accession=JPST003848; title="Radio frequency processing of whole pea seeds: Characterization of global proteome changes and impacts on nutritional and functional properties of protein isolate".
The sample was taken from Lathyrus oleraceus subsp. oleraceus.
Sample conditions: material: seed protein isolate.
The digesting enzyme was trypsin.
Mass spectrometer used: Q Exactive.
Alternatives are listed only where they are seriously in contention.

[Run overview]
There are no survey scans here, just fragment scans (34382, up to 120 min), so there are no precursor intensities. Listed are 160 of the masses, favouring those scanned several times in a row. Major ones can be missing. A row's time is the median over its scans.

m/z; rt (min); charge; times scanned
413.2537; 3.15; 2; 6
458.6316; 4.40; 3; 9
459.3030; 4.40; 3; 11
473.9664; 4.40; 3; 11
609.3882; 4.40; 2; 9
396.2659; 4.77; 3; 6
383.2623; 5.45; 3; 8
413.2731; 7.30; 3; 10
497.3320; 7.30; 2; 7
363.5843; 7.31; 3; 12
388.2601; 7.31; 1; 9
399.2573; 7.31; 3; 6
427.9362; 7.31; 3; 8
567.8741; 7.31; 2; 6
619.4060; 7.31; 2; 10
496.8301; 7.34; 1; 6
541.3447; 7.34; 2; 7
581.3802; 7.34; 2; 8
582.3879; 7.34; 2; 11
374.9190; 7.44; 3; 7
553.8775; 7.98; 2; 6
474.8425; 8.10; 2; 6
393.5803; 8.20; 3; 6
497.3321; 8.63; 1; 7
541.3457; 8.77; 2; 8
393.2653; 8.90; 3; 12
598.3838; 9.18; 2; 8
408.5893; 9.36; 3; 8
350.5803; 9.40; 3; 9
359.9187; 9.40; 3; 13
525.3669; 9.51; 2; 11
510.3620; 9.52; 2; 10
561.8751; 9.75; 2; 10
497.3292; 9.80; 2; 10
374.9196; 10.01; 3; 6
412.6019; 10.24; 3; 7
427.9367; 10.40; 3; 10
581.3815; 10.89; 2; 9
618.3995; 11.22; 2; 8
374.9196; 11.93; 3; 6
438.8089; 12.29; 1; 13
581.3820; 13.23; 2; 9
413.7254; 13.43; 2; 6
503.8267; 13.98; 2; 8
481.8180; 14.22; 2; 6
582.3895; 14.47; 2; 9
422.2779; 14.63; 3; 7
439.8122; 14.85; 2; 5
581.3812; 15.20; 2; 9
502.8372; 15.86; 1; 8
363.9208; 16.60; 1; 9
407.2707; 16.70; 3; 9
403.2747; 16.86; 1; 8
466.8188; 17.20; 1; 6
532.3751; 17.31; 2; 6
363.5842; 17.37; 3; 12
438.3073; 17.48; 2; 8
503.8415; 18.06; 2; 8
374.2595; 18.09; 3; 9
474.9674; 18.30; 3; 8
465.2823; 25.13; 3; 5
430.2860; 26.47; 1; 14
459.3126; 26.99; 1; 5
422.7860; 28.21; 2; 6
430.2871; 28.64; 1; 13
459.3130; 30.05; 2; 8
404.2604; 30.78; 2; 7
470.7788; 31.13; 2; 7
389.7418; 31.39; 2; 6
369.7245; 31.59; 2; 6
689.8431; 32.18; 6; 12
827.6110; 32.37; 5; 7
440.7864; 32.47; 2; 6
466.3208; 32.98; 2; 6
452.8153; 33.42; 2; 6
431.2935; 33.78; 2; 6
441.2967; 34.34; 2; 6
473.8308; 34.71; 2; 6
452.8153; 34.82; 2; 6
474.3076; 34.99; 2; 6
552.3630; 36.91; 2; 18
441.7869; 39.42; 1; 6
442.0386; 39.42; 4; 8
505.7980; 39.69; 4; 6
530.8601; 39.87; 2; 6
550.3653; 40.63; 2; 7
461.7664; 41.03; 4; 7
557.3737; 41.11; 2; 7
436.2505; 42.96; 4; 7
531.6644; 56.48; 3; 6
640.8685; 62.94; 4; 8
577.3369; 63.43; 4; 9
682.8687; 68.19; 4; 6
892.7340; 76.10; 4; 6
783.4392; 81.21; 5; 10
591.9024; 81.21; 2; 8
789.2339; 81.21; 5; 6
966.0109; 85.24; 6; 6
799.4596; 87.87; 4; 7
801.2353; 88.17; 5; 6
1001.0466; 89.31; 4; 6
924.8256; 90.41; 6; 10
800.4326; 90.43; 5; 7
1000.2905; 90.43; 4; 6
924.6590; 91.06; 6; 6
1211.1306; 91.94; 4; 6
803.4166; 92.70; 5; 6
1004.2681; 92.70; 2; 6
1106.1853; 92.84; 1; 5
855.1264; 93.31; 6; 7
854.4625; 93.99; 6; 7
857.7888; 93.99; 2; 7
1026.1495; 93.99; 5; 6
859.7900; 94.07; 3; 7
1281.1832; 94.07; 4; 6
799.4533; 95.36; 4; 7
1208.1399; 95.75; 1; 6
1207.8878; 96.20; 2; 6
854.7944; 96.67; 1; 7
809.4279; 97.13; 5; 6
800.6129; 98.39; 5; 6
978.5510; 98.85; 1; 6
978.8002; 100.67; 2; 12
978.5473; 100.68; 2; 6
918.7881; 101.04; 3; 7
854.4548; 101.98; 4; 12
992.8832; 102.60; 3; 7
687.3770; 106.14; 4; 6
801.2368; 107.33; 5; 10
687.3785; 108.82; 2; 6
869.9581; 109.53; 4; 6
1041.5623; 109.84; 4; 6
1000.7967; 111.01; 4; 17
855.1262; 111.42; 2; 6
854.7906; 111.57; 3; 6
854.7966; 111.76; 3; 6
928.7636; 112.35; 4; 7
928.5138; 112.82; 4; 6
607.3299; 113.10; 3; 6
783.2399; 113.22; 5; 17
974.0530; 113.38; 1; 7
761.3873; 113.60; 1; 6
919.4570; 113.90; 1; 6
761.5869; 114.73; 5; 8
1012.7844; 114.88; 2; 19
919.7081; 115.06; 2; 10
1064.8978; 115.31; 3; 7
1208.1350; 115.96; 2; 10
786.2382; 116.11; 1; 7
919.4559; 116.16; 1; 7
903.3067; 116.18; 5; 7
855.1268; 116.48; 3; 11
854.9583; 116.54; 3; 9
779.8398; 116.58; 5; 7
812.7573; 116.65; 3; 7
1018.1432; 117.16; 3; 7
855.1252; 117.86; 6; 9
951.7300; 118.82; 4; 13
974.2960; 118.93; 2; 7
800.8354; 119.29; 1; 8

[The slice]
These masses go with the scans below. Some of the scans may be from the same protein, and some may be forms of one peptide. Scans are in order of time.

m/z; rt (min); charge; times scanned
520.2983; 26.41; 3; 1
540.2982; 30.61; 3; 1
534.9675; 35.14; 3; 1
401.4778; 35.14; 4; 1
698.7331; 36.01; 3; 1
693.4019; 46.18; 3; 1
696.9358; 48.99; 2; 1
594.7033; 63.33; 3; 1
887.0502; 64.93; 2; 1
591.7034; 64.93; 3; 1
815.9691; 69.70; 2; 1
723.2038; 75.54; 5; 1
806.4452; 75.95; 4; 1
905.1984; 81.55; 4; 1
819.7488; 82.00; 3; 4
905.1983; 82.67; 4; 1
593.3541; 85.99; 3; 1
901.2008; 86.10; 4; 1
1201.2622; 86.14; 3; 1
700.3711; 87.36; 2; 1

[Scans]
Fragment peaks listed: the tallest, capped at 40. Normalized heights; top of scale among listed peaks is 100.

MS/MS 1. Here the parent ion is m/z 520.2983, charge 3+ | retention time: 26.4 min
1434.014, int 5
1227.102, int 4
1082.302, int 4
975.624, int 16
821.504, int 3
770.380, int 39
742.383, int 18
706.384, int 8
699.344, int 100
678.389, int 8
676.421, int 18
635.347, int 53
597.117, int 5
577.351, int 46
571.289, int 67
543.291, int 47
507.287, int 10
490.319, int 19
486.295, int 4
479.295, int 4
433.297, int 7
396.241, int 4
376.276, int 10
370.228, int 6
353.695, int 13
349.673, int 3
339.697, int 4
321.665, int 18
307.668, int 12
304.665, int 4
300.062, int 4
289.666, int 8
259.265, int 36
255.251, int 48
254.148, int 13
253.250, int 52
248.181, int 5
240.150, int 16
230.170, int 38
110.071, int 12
Potential peptides: {"[+229.1629]-M[+15.9949]GHAGAIVSGGK[+229.1629]": "99%"}
Ions assigned: imm. H (110.071); whole tag (230.170); b4^2 (321.665); b2-64 (370.228); y1 (376.276); y2 (433.297); y3 (490.319); b3-64 (507.287); a3 (543.291); b3 (571.289); y4 (577.351); b5-64 (635.347); y5 (676.421); b5 (699.344); b6-64 (706.384); a6 (742.383); b6 (770.380)

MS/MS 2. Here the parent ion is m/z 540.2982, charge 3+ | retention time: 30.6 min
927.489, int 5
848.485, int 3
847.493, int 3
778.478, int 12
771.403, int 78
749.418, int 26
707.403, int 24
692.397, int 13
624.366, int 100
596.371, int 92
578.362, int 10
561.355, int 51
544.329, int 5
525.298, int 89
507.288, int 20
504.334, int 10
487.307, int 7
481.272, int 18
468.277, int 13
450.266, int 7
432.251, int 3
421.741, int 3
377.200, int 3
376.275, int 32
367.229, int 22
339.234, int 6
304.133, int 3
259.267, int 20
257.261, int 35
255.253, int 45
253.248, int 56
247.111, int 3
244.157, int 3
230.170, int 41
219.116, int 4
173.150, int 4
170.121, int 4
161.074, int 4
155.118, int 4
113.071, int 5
Potential peptides: {"[+229.1629]-HTGVM[+15.9949]VGMGQK[+229.1629]": "99%"}
Ions assigned: int. VM[+15.9949]-28 (219.116); whole tag (230.170); y2-17^2 (244.157); int. VM[+15.9949] (247.111); int. GVM[+15.9949] (304.133); a1 (339.234); b1 (367.229); y1 (376.275); b5-18^2 (377.200); b2-18 (450.266); b2 (468.277); y2-17 (487.307); y2 (504.334); b3-18 (507.288); b3 (525.298); y3-17 (544.329); y3 (561.355); a4 (596.371); b4 (624.366); y4 (692.397); b5-64 (707.403); y5 (749.418); b5 (771.403); y6 (848.485); b7 (927.489)

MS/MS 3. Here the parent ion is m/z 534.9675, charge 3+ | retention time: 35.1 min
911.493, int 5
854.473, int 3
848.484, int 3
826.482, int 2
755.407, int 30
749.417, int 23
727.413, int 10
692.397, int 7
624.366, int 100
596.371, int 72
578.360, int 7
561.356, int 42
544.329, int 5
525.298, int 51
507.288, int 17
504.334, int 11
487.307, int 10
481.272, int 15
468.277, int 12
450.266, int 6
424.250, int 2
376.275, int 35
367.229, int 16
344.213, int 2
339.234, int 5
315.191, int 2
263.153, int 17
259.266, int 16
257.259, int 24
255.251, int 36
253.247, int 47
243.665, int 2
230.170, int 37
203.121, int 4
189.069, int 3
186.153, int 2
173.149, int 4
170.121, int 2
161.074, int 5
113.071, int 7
Compared with scan 2, the neutral mass is about 15.99 Da lighter. Recurring here: that scan's b3, b4, y1, y2, y3, y4, y5 and y6. Shifted by that mass: that scan's b5 to 755.407, b7 to 911.493.
Potential peptides: {"[+229.1629]-HTGVMVGMGQK[+229.1629]": "99%"}
Ions assigned: int. GM-28 (161.074); int. GM (189.069); whole tag (230.170); b3^2 (263.153); a1 (339.234); b1 (367.229); y1 (376.275); b2-18 (450.266); b2 (468.277); y2-17 (487.307); y2 (504.334); b3-18 (507.288); b3 (525.298); y3-17 (544.329); y3 (561.356); a4 (596.371); b4 (624.366); y4 (692.397); a5 (727.413); y5 (749.417); b5 (755.407); a6 (826.482); y6 (848.484); b6 (854.473); b7 (911.493)

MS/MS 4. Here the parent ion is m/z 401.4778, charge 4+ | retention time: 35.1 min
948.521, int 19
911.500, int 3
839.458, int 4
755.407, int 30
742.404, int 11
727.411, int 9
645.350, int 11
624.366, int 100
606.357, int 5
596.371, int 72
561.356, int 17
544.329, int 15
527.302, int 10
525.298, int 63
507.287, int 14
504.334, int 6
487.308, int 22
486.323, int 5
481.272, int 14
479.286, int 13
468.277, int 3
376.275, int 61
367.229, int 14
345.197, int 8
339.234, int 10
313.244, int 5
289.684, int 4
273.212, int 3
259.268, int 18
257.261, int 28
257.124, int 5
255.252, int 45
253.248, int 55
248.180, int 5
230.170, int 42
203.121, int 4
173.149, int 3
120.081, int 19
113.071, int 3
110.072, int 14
Same neutral mass as scan 3, at another charge and at about the same time. Recurring here: scan 3's b2, b3, b4, b5, b7, y1, y2 and y3.
Potential peptides: {"[+229.1629]-HTGVMVGMGQK[+229.1629]": "99%"}
Ions assigned: imm. H (110.072); whole tag (230.170); a1 (339.234); b1 (367.229); y1 (376.275); b2 (468.277); y2-18 (486.323); y2-17 (487.308); y2 (504.334); b3-18 (507.287); b3 (525.298); y3-17 (544.329); y3 (561.356); a4 (596.371); b4-18 (606.357); b4 (624.366); a5 (727.411); b5 (755.407); b7 (911.500)

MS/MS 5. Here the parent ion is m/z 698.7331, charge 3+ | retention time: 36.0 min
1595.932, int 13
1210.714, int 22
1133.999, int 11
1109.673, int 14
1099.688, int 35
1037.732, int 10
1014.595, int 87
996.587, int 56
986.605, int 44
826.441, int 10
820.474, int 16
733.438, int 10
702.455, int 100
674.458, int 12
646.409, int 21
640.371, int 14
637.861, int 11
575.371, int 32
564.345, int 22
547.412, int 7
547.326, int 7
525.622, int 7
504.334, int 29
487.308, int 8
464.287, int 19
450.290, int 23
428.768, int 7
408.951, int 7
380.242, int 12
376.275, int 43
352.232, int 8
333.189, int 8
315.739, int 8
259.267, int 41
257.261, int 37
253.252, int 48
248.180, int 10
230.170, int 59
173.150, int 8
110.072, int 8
Potential peptides: {"[+229.1629]-K[+229.1629]DGPASLM[+15.9949]SSAAQK[+229.1629]": "99%"}
Ions assigned: whole tag (230.170); y1 (376.275); b3^2 (380.242); b4^2 (428.768); b5^2 (464.287); y2-17 (487.308); y2 (504.334); b7^2 (564.345); y3 (575.371); b8^2 (637.861); y4 (646.409); a2 (674.458); b2 (702.455); y5 (733.438); y6 (820.474); a6 (986.605); b6-18 (996.587); b6 (1014.595); b7-18 (1109.673); b8-64 (1210.714)

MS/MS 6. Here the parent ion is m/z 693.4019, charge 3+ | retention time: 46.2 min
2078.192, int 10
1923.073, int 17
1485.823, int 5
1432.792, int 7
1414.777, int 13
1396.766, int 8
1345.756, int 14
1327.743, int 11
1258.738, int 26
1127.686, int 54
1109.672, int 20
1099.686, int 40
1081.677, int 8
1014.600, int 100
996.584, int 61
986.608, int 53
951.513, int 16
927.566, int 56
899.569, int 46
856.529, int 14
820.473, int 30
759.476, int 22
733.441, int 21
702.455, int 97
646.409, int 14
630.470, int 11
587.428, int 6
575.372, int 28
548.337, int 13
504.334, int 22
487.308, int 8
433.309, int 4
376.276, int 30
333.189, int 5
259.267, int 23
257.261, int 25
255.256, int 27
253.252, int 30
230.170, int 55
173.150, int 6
Relative to scan 5, the neutral mass is about 15.99 Da lighter. Recurring here: that scan's b2, b6, y1, y2, y3, y4, y5 and y6.
Potential peptides: {"[+229.1629]-K[+229.1629]DGPASLMSSAAQK[+229.1629]": "99%"}
Ions assigned: whole tag (230.170); y1 (376.276); y2-17 (487.308); y2 (504.334); y3 (575.372); b1 (587.428); y4 (646.409); b2 (702.455); y5 (733.441); b3 (759.476); y6 (820.473); b4 (856.529); a5 (899.569); b5 (927.566); y7 (951.513); a6 (986.608); b6-18 (996.584); b6 (1014.600); a7 (1099.686); b7-18 (1109.672); b7 (1127.686); b9-18 (1327.743); b9 (1345.756); b10-18 (1414.777); b10 (1432.792); b11-18 (1485.823); p (2078.192)

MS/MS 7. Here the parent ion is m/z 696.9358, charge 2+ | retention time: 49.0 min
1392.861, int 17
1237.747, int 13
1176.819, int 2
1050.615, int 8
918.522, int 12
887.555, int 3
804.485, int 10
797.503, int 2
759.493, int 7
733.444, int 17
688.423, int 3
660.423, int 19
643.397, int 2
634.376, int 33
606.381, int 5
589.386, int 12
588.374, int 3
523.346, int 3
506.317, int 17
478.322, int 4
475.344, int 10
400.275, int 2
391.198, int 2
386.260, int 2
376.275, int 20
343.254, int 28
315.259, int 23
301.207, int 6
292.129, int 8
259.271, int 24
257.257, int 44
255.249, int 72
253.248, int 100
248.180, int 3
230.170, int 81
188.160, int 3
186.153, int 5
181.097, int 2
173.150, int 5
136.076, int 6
Potential peptides: {"[+229.1629]-IYQVANVK[+229.1629]": "99%"}
Ions assigned: imm. Y (136.076); whole tag (230.170); a1 (315.259); b1 (343.254); y1 (376.275); int. YQV (391.198); y2 (475.344); a2 (478.322); b2 (506.317); y3 (589.386); a3 (606.381); b3 (634.376); y4-17 (643.397); y4 (660.423); p-17^2 (688.423); b4 (733.444); y5 (759.493); b5 (804.485); y6 (887.555); b6 (918.522); y7 (1050.615); p (1392.861)

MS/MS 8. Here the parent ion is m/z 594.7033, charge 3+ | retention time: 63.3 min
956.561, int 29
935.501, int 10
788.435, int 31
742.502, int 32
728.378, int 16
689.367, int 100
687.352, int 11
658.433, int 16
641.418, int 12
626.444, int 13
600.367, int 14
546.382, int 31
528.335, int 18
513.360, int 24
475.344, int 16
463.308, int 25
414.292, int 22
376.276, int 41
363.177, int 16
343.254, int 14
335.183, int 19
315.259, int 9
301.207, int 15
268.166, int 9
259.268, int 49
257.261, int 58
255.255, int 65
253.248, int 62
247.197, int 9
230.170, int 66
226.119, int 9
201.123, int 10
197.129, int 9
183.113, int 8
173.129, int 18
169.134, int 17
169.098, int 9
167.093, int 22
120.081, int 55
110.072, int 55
Potential peptides: {"[+229.1629]-QGIISLDILHSK[+229.1629]": "99%"}
Ions assigned: imm. H (110.072); whole tag (230.170); y1 (376.276); y2 (463.308); b3 (528.335); y3 (600.367); b4 (641.418); b7 (956.561)

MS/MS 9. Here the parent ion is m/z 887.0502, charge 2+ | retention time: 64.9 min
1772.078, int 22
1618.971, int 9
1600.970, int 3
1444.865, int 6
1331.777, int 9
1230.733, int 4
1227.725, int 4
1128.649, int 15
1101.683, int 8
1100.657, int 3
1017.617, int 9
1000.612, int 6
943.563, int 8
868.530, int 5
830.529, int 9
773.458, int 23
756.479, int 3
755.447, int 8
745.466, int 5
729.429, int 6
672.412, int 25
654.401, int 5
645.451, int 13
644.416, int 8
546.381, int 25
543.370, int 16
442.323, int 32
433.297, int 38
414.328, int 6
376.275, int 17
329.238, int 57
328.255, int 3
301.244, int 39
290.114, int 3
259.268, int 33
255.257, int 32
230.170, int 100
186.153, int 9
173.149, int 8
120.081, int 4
Potential peptides: {"[+229.1629]-VITETLGGQVLGK[+229.1629]": "99%"}
Ions assigned: whole tag (230.170); a1 (301.244); b1 (329.238); y1 (376.275); a2 (414.328); y2 (433.297); b2 (442.323); b3 (543.370); y3 (546.381); a4 (644.416); y4 (645.451); b4-18 (654.401); b4 (672.412); a5 (745.466); b5-18 (755.447); y5-17 (756.479); b5 (773.458); y6 (830.529); b6-18 (868.530); b7 (943.563); a9 (1100.657); y9 (1101.683); b9 (1128.649); y10 (1230.733); y11 (1331.777); y12 (1444.865)

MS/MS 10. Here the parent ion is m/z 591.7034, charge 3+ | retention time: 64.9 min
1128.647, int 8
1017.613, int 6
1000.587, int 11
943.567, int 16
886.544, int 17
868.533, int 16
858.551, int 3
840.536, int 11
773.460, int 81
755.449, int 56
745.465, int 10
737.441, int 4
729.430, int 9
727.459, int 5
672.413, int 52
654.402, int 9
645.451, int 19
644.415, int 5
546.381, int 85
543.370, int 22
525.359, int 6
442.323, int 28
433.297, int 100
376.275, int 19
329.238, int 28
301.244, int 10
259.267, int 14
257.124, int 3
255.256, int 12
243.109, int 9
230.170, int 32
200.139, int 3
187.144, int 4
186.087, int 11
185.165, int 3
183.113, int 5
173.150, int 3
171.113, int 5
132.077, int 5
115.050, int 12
Same neutral mass as scan 9, in a different charge state and at about the same time. Shared peaks include that scan's b4, b5, b7, b9, y1, y2, y3 and y4.
Potential peptides: {"[+229.1629]-VITETLGGQVLGK[+229.1629]": "99%"}
Ions assigned: int. GG (115.050); int. LG (171.113); int. GQ (186.087); whole tag (230.170); int. GGQ (243.109); a1 (301.244); b1 (329.238); y1 (376.275); y2 (433.297); b2 (442.323); b3-18 (525.359); b3 (543.370); y3 (546.381); a4 (644.415); y4 (645.451); b4-18 (654.402); b4 (672.413); a5 (745.465); b5-18 (755.449); b5 (773.460); a6 (858.551); b6-18 (868.533); b6 (886.544); b7 (943.567); b8 (1000.587); b9 (1128.647)

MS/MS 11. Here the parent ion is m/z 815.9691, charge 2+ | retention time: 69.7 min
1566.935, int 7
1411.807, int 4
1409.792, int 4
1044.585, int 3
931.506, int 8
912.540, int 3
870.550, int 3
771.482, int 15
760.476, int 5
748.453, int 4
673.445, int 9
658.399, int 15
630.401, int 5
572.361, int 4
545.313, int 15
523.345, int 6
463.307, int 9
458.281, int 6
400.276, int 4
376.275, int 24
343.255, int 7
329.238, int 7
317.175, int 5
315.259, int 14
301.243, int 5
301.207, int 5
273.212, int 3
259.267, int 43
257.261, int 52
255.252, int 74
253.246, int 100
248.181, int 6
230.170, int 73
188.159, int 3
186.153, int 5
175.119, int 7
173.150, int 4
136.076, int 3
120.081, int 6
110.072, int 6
Potential peptides: {"[+229.1629]-IGTAM[+15.9949]FEIFK[+229.1629]": "90%"}
Ions assigned: imm. F (120.081); whole tag (230.170); a1 (315.259); b1 (343.255); y1 (376.275); b2 (400.276); y2 (523.345); b4 (572.361); y5 (912.540); b7-64 (931.506)
Another precursor seems to contribute: [+229.1629]-VESLLVSPISK[+229.1629]/2 at m/z 815.52, with b2 (458.281); y2 (463.307); b3 (545.313); b4 (658.399); y4 (673.445); y5 (760.476); b5 (771.482); b6 (870.550)

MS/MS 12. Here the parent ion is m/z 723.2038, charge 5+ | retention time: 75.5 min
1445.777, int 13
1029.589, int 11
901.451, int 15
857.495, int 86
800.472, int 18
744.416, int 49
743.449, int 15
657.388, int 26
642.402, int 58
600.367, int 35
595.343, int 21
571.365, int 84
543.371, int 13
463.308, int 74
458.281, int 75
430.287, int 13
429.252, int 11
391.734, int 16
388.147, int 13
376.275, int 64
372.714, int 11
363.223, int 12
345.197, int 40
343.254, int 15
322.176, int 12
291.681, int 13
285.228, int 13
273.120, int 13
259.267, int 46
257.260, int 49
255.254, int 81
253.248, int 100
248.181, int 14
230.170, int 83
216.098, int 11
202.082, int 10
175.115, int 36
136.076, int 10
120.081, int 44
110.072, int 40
Potential peptides: {"[+229.1629]-DLIATGGIDSNAVIFDRPSGQILATLSGHSK[+229.1629]": "90%"}
Ions assigned: imm. H (110.072); imm. F (120.081); int. SN (202.082); int. TGG (216.098); whole tag (230.170); int. SNA (273.120); y3-18^2 (291.681); b1 (345.197); y5^2 (372.714); y1 (376.275); int. DSNA (388.147); y6^2 (429.252); a2 (430.287); b2 (458.281); y2 (463.308); a3 (543.371); b3 (571.365); y3 (600.367); b4 (642.402); y4 (657.388); b5 (743.449); y5 (744.416); b6 (800.472); b7 (857.495); y8 (1029.589)

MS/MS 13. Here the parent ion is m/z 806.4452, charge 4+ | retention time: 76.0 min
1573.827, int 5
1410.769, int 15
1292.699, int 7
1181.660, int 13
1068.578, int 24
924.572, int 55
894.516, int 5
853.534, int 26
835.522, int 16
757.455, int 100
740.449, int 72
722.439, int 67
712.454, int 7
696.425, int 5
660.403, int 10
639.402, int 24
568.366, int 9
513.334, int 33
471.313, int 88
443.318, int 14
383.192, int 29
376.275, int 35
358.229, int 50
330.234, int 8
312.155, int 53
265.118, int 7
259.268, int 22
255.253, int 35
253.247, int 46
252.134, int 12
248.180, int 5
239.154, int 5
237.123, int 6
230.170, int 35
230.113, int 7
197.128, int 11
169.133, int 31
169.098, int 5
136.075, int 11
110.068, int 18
Potential peptides: {"[+229.1629]-QIPATLAPVDALETYTQISSHPFHK[+229.1629]": "99%"}
Ions assigned: imm. Y (136.075); int. PA (169.098); int. PV-28 (169.133); int. PV (197.128); int. TQ (230.113); whole tag (230.170); int. TY-28 (237.123); int. TY (265.118); int. PVD (312.155); a1 (330.234); b1 (358.229); y1 (376.275); int. APVD (383.192); a2 (443.318); b2 (471.313); y2 (513.334); b3 (568.366); b4 (639.402); y3 (660.403); a5 (712.454); b5-18 (722.439); b5 (740.449); y4 (757.455); b6-18 (835.522); b6 (853.534); y5 (894.516); b7 (924.572); y7 (1068.578); y8 (1181.660); y10 (1410.769); y11 (1573.827)

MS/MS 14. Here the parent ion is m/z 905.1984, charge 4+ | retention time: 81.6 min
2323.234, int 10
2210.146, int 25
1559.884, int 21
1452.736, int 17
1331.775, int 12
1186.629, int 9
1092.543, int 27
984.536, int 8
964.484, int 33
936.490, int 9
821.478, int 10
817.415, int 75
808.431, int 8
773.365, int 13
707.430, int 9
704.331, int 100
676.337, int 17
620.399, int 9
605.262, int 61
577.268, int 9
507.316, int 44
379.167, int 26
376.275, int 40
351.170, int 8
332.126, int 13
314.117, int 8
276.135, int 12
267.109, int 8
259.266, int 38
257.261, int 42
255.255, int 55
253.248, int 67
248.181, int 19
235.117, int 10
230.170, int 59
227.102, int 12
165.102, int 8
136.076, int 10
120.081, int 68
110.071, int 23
Potential peptides: {"[+229.1629]-C[+45.9877]PEVLFQPSM[+15.9949]IGMEAAGIHETTYNSIMK[+229.1629]": "45%", "[+229.1629]-C[+45.9877]PEVLFQPSMIGM[+15.9949]EAAGIHETTYNSIMK[+229.1629]": "45%"}
The fragments leave the site open.
Ions assigned, assuming the first: imm. H (110.071); imm. F (120.081); imm. Y (136.076); int. PE (227.102); whole tag (230.170); int. HE (267.109); int. FQ (276.135); int. PSM[+15.9949]-18 (314.117); int. PSM[+15.9949] (332.126); a1 (351.170); y1 (376.275); b1 (379.167); y2 (507.316); a3 (577.268); b3 (605.262); y3 (620.399); a4 (676.337); b4 (704.331); y4 (707.430); b5 (817.415); y5 (821.478); a6 (936.490); b6 (964.484); y6 (984.536); b7 (1092.543); y8 (1186.629); y10 (1452.736)

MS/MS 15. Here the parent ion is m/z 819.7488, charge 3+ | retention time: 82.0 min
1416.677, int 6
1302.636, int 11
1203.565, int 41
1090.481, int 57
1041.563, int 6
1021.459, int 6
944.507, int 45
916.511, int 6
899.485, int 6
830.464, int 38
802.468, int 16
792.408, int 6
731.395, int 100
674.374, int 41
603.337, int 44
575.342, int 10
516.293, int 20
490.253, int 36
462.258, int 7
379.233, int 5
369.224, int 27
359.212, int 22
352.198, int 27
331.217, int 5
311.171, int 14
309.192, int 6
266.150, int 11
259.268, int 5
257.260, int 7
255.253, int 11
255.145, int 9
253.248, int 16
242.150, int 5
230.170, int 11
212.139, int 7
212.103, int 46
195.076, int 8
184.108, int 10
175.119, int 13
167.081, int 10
Potential peptides: {"[+229.1629]-DLYGN[+0.9840]IVLSEGTTM[+15.9949]SPGIADR isolated at M+2": "10%", "[+229.1629]-DLYGNIVLSEGTTMSP[+15.9949]GIADR isolated at M+3": "10%", "[+229.1629]-DLYGNIVLSEGTTM[+15.9949]SPGIADR isolated at M+3": "10%"}
Ions assigned, assuming the first: y1 (175.119); whole tag (230.170); y5^2 (266.150); b3-18 (603.337)

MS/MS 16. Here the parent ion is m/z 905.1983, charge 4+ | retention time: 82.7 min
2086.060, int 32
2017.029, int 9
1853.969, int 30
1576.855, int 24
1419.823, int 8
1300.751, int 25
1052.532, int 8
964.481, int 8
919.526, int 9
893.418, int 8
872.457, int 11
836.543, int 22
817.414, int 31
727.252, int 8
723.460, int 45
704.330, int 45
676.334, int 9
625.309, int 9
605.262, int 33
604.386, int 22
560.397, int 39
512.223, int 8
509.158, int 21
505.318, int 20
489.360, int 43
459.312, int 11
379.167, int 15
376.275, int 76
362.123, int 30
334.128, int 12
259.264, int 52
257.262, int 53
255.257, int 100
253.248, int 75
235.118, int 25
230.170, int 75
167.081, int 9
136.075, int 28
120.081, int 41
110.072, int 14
Potential peptides: {"[+229.1629]-C[+45.9877]PEVLFQPSMIGMEAAGIHETTYNSIM[+15.9949]K[+229.1629]": "30%", "[+229.1629]-C[+45.9877]PEVLFQPSM[+15.9949]IGMEAAGIHETTYNSIMK[+229.1629]": "10%", "[+229.1629]-C[+45.9877]PEVLFQPSMIGM[+15.9949]EAAGIHETTYNSIMK[+229.1629]": "10%"}
The fragments leave the site open.
Ions assigned, assuming the first: imm. H (110.072); imm. F (120.081); imm. Y (136.075); whole tag (230.170); y1 (376.275); b1 (379.167); y2-64 (459.312); b3 (605.262); a4 (676.334); b4 (704.330); b5 (817.414); b6 (964.481)

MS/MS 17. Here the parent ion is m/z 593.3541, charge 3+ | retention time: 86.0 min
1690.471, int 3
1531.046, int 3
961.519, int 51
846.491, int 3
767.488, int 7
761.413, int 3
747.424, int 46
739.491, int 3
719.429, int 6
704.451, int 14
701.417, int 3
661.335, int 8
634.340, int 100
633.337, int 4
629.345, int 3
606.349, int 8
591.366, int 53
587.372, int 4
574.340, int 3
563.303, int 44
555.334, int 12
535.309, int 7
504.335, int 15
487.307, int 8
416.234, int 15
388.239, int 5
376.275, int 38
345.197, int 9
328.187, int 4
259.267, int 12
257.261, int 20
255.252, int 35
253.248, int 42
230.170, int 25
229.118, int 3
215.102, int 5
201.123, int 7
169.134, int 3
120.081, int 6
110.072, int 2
Potential peptides: {"[+229.1629]-DAFAIVDLISQK[+229.1629]": "99%"}
Ions assigned: imm. F (120.081); int. IS (201.123); int. VD (215.102); int. DL (229.118); whole tag (230.170); int. IVD (328.187); b1 (345.197); y1 (376.275); a2 (388.239); b2 (416.234); y2-17 (487.307); y2 (504.335); a3 (535.309); b3 (563.303); y3-17 (574.340); y3 (591.366); a4 (606.349); b4 (634.340); y4 (704.451); a5 (719.429); b5 (747.424); b6 (846.491); b7 (961.519)

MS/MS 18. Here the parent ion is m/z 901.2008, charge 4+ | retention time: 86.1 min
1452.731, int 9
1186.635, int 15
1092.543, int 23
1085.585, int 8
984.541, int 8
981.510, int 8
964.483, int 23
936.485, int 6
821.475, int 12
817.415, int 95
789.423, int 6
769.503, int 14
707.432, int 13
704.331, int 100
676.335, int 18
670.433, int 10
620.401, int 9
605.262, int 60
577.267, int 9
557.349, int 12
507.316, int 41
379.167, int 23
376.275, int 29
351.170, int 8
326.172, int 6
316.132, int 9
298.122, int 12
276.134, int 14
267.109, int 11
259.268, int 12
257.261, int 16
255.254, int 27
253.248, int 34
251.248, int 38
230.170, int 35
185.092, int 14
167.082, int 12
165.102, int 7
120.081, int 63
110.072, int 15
Potential peptides: {"[+229.1629]-C[+45.9877]PEVLFQPSMIGMEAAGIHETTYNSIMK[+229.1629]": "90%"}
Ions assigned: imm. H (110.072); imm. F (120.081); int. PS-18 (167.082); int. PS (185.092); whole tag (230.170); int. HE (267.109); int. FQ (276.134); int. PSM-18 (298.122); int. PSM (316.132); int. PEV (326.172); a1 (351.170); y1 (376.275); b1 (379.167); y2 (507.316); a3 (577.267); b3 (605.262); y3 (620.401); a4 (676.335); b4 (704.331); y4 (707.432); a5 (789.423); b5 (817.415); y5 (821.475); a6 (936.485); b6 (964.483); y6 (984.541); y7 (1085.585); b7 (1092.543); y8 (1186.635); y10 (1452.731)

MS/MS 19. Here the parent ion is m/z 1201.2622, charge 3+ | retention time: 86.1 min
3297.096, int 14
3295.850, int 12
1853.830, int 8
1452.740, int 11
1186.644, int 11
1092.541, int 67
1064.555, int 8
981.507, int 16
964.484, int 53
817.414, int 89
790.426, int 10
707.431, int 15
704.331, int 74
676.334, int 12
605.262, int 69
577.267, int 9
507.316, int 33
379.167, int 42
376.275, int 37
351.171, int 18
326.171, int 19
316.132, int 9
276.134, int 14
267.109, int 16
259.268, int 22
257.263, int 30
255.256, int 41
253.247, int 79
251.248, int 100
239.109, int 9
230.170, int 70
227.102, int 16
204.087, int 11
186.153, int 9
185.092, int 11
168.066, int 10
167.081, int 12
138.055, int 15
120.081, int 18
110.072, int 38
The same neutral mass as scan 18, in a different charge state and at about the same time. The peaks in common include scan 18's b5, b6, b7, y1, y2, y4, y8 and y10.
Potential peptides: {"[+229.1629]-C[+45.9877]PEVLFQPSMIGMEAAGIHETTYNSIMK[+229.1629]": "90%"}
Ions assigned: imm. H (110.072); imm. F (120.081); int. PS-18 (167.081); int. PS (185.092); int. PE (227.102); whole tag (230.170); int. HE (267.109); int. FQ (276.134); int. PSM (316.132); int. PEV (326.171); a1 (351.171); y1 (376.275); b1 (379.167); y2 (507.316); a3 (577.267); b3 (605.262); a4 (676.334); b4 (704.331); y4 (707.431); b5 (817.414); b6 (964.484); b7 (1092.541); y8 (1186.644); y10 (1452.740)

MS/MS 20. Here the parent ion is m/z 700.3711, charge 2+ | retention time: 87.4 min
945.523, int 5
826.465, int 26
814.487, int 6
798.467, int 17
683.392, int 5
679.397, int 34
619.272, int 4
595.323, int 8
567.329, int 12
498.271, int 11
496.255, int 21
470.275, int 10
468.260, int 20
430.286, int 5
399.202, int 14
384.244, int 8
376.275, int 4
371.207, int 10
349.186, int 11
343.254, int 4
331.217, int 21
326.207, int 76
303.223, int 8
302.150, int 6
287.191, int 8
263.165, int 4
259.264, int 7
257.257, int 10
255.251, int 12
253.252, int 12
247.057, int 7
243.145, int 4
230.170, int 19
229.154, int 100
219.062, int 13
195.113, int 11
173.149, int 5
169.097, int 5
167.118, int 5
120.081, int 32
Potential peptides: {"[+229.1629]-TPPPGFVC[+45.9877]PPL": "90%"}
Ions assigned: imm. F (120.081); int. PP-28 (167.118); int. PP (195.113); int. C[+45.9877]P-28 (219.062); y2 (229.154); whole tag (230.170); int. C[+45.9877]P (247.057); int. PGF (302.150); a1 (303.223); y3 (326.207); b1 (331.217); int. PPPG (349.186); int. PPGF (399.202); int. PPPGF (496.255); int. PPGFV (498.271); int. PPPGFV (595.323); b5 (679.397); a6 (798.467); b6 (826.465)

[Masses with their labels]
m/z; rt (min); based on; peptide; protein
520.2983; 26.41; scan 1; [+229.1629]-M[+15.9949]GHAGAIVSGGK[+229.1629]; Succinate--CoA ligase [ADP-forming] subunit alpha, mitochondrial (A0A9D5BK66)
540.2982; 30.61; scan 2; [+229.1629]-HTGVM[+15.9949]VGMGQK[+229.1629]; Actin-1 (P30164)
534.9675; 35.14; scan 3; [+229.1629]-HTGVMVGMGQK[+229.1629]; Actin-1 (P30164)
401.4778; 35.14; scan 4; [+229.1629]-HTGVMVGMGQK[+229.1629]; Actin-1 (P30164)
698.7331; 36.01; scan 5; [+229.1629]-K[+229.1629]DGPASLM[+15.9949]SSAAQK[+229.1629]; SMP domain-containing protein (A0A9D4WYV9)
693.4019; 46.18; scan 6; [+229.1629]-K[+229.1629]DGPASLMSSAAQK[+229.1629]; SMP domain-containing protein (A0A9D4WYV9)
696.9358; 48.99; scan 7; [+229.1629]-IYQVANVK[+229.1629]; Pre-mRNA-processing factor 19 (A0A9D4W9T5)
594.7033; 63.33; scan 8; [+229.1629]-QGIISLDILHSK[+229.1629]; Pre-mRNA-processing factor 19 (A0A9D4W9T5)
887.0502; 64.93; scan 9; [+229.1629]-VITETLGGQVLGK[+229.1629]; SMP domain-containing protein (A0A9D4WYV9)
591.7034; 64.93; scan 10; [+229.1629]-VITETLGGQVLGK[+229.1629]; SMP domain-containing protein (A0A9D4WYV9)
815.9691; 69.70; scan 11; [+229.1629]-IGTAM[+15.9949]FEIFK[+229.1629]; Succinate--CoA ligase [ADP-forming] subunit alpha, mitochondrial (A0A9D5BK66)
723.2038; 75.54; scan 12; [+229.1629]-DLIATGGIDSNAVIFDRPSGQILATLSGHSK[+229.1629]; Pre-mRNA-processing factor 19 (A0A9D4W9T5)
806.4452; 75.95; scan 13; [+229.1629]-QIPATLAPVDALETYTQISSHPFHK[+229.1629]; Pre-mRNA-processing factor 19 (A0A9D4W9T5)
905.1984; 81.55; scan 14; [+229.1629]-C[+45.9877]PEVLFQPSM[+15.9949]IGMEAAGIHETTYNSIMK[+229.1629] (site uncertain); Actin-1 (P30164)
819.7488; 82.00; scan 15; [+229.1629]-DLYGN[+0.9840]IVLSEGTTM[+15.9949]SPGIADR isolated at M+2 (only a guess); a variant or close relative of Actin-1 (P30164), if the peptide is right
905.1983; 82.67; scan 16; [+229.1629]-C[+45.9877]PEVLFQPSMIGMEAAGIHETTYNSIM[+15.9949]K[+229.1629] (only a guess); Actin-1 (P30164), if the peptide is right
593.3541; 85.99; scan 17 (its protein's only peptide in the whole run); [+229.1629]-DAFAIVDLISQK[+229.1629]; Golgin candidate 6 (A0A9D5BEQ3) (rests on one peptide)
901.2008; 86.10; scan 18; [+229.1629]-C[+45.9877]PEVLFQPSMIGMEAAGIHETTYNSIMK[+229.1629]; Actin-1 (P30164)
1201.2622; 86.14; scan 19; [+229.1629]-C[+45.9877]PEVLFQPSMIGMEAAGIHETTYNSIMK[+229.1629]; Actin-1 (P30164)
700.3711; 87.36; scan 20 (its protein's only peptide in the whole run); [+229.1629]-TPPPGFVC[+45.9877]PPL; Bifunctional inhibitor/plant lipid transfer protein/seed storage helical domain-containing protein (A0A9D4XEM2) (rests on one peptide)

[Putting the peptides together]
- Scans 1 and 11: 2 peptides of Succinate--CoA ligase [ADP-forming] subunit alpha, mitochondrial (KIW84_013383, A0A9D5BK66). These scans cover residues 276-287 and 311-320 of its 326 residues.
- Scans 2, 3, 4, 14, 18 and 19: 2 peptides of Actin-1 (P30164). These scans cover residues 41-51 and 258-285 of its 376 residues. Scans 15 and 16 may belong here too.
- Scans 5, 6, 9 and 10: 2 peptides of SMP domain-containing protein (KIW84_056654, A0A9D4WYV9). These scans cover residues 52-65 and 98-110 of its 125 residues.
- Scans 7, 8, 12 and 13: 4 peptides of Pre-mRNA-processing factor 19 (KIW84_063428, A0A9D4W9T5). These scans cover residues 197-221, 225-267 and 462-469 of its 522 residues.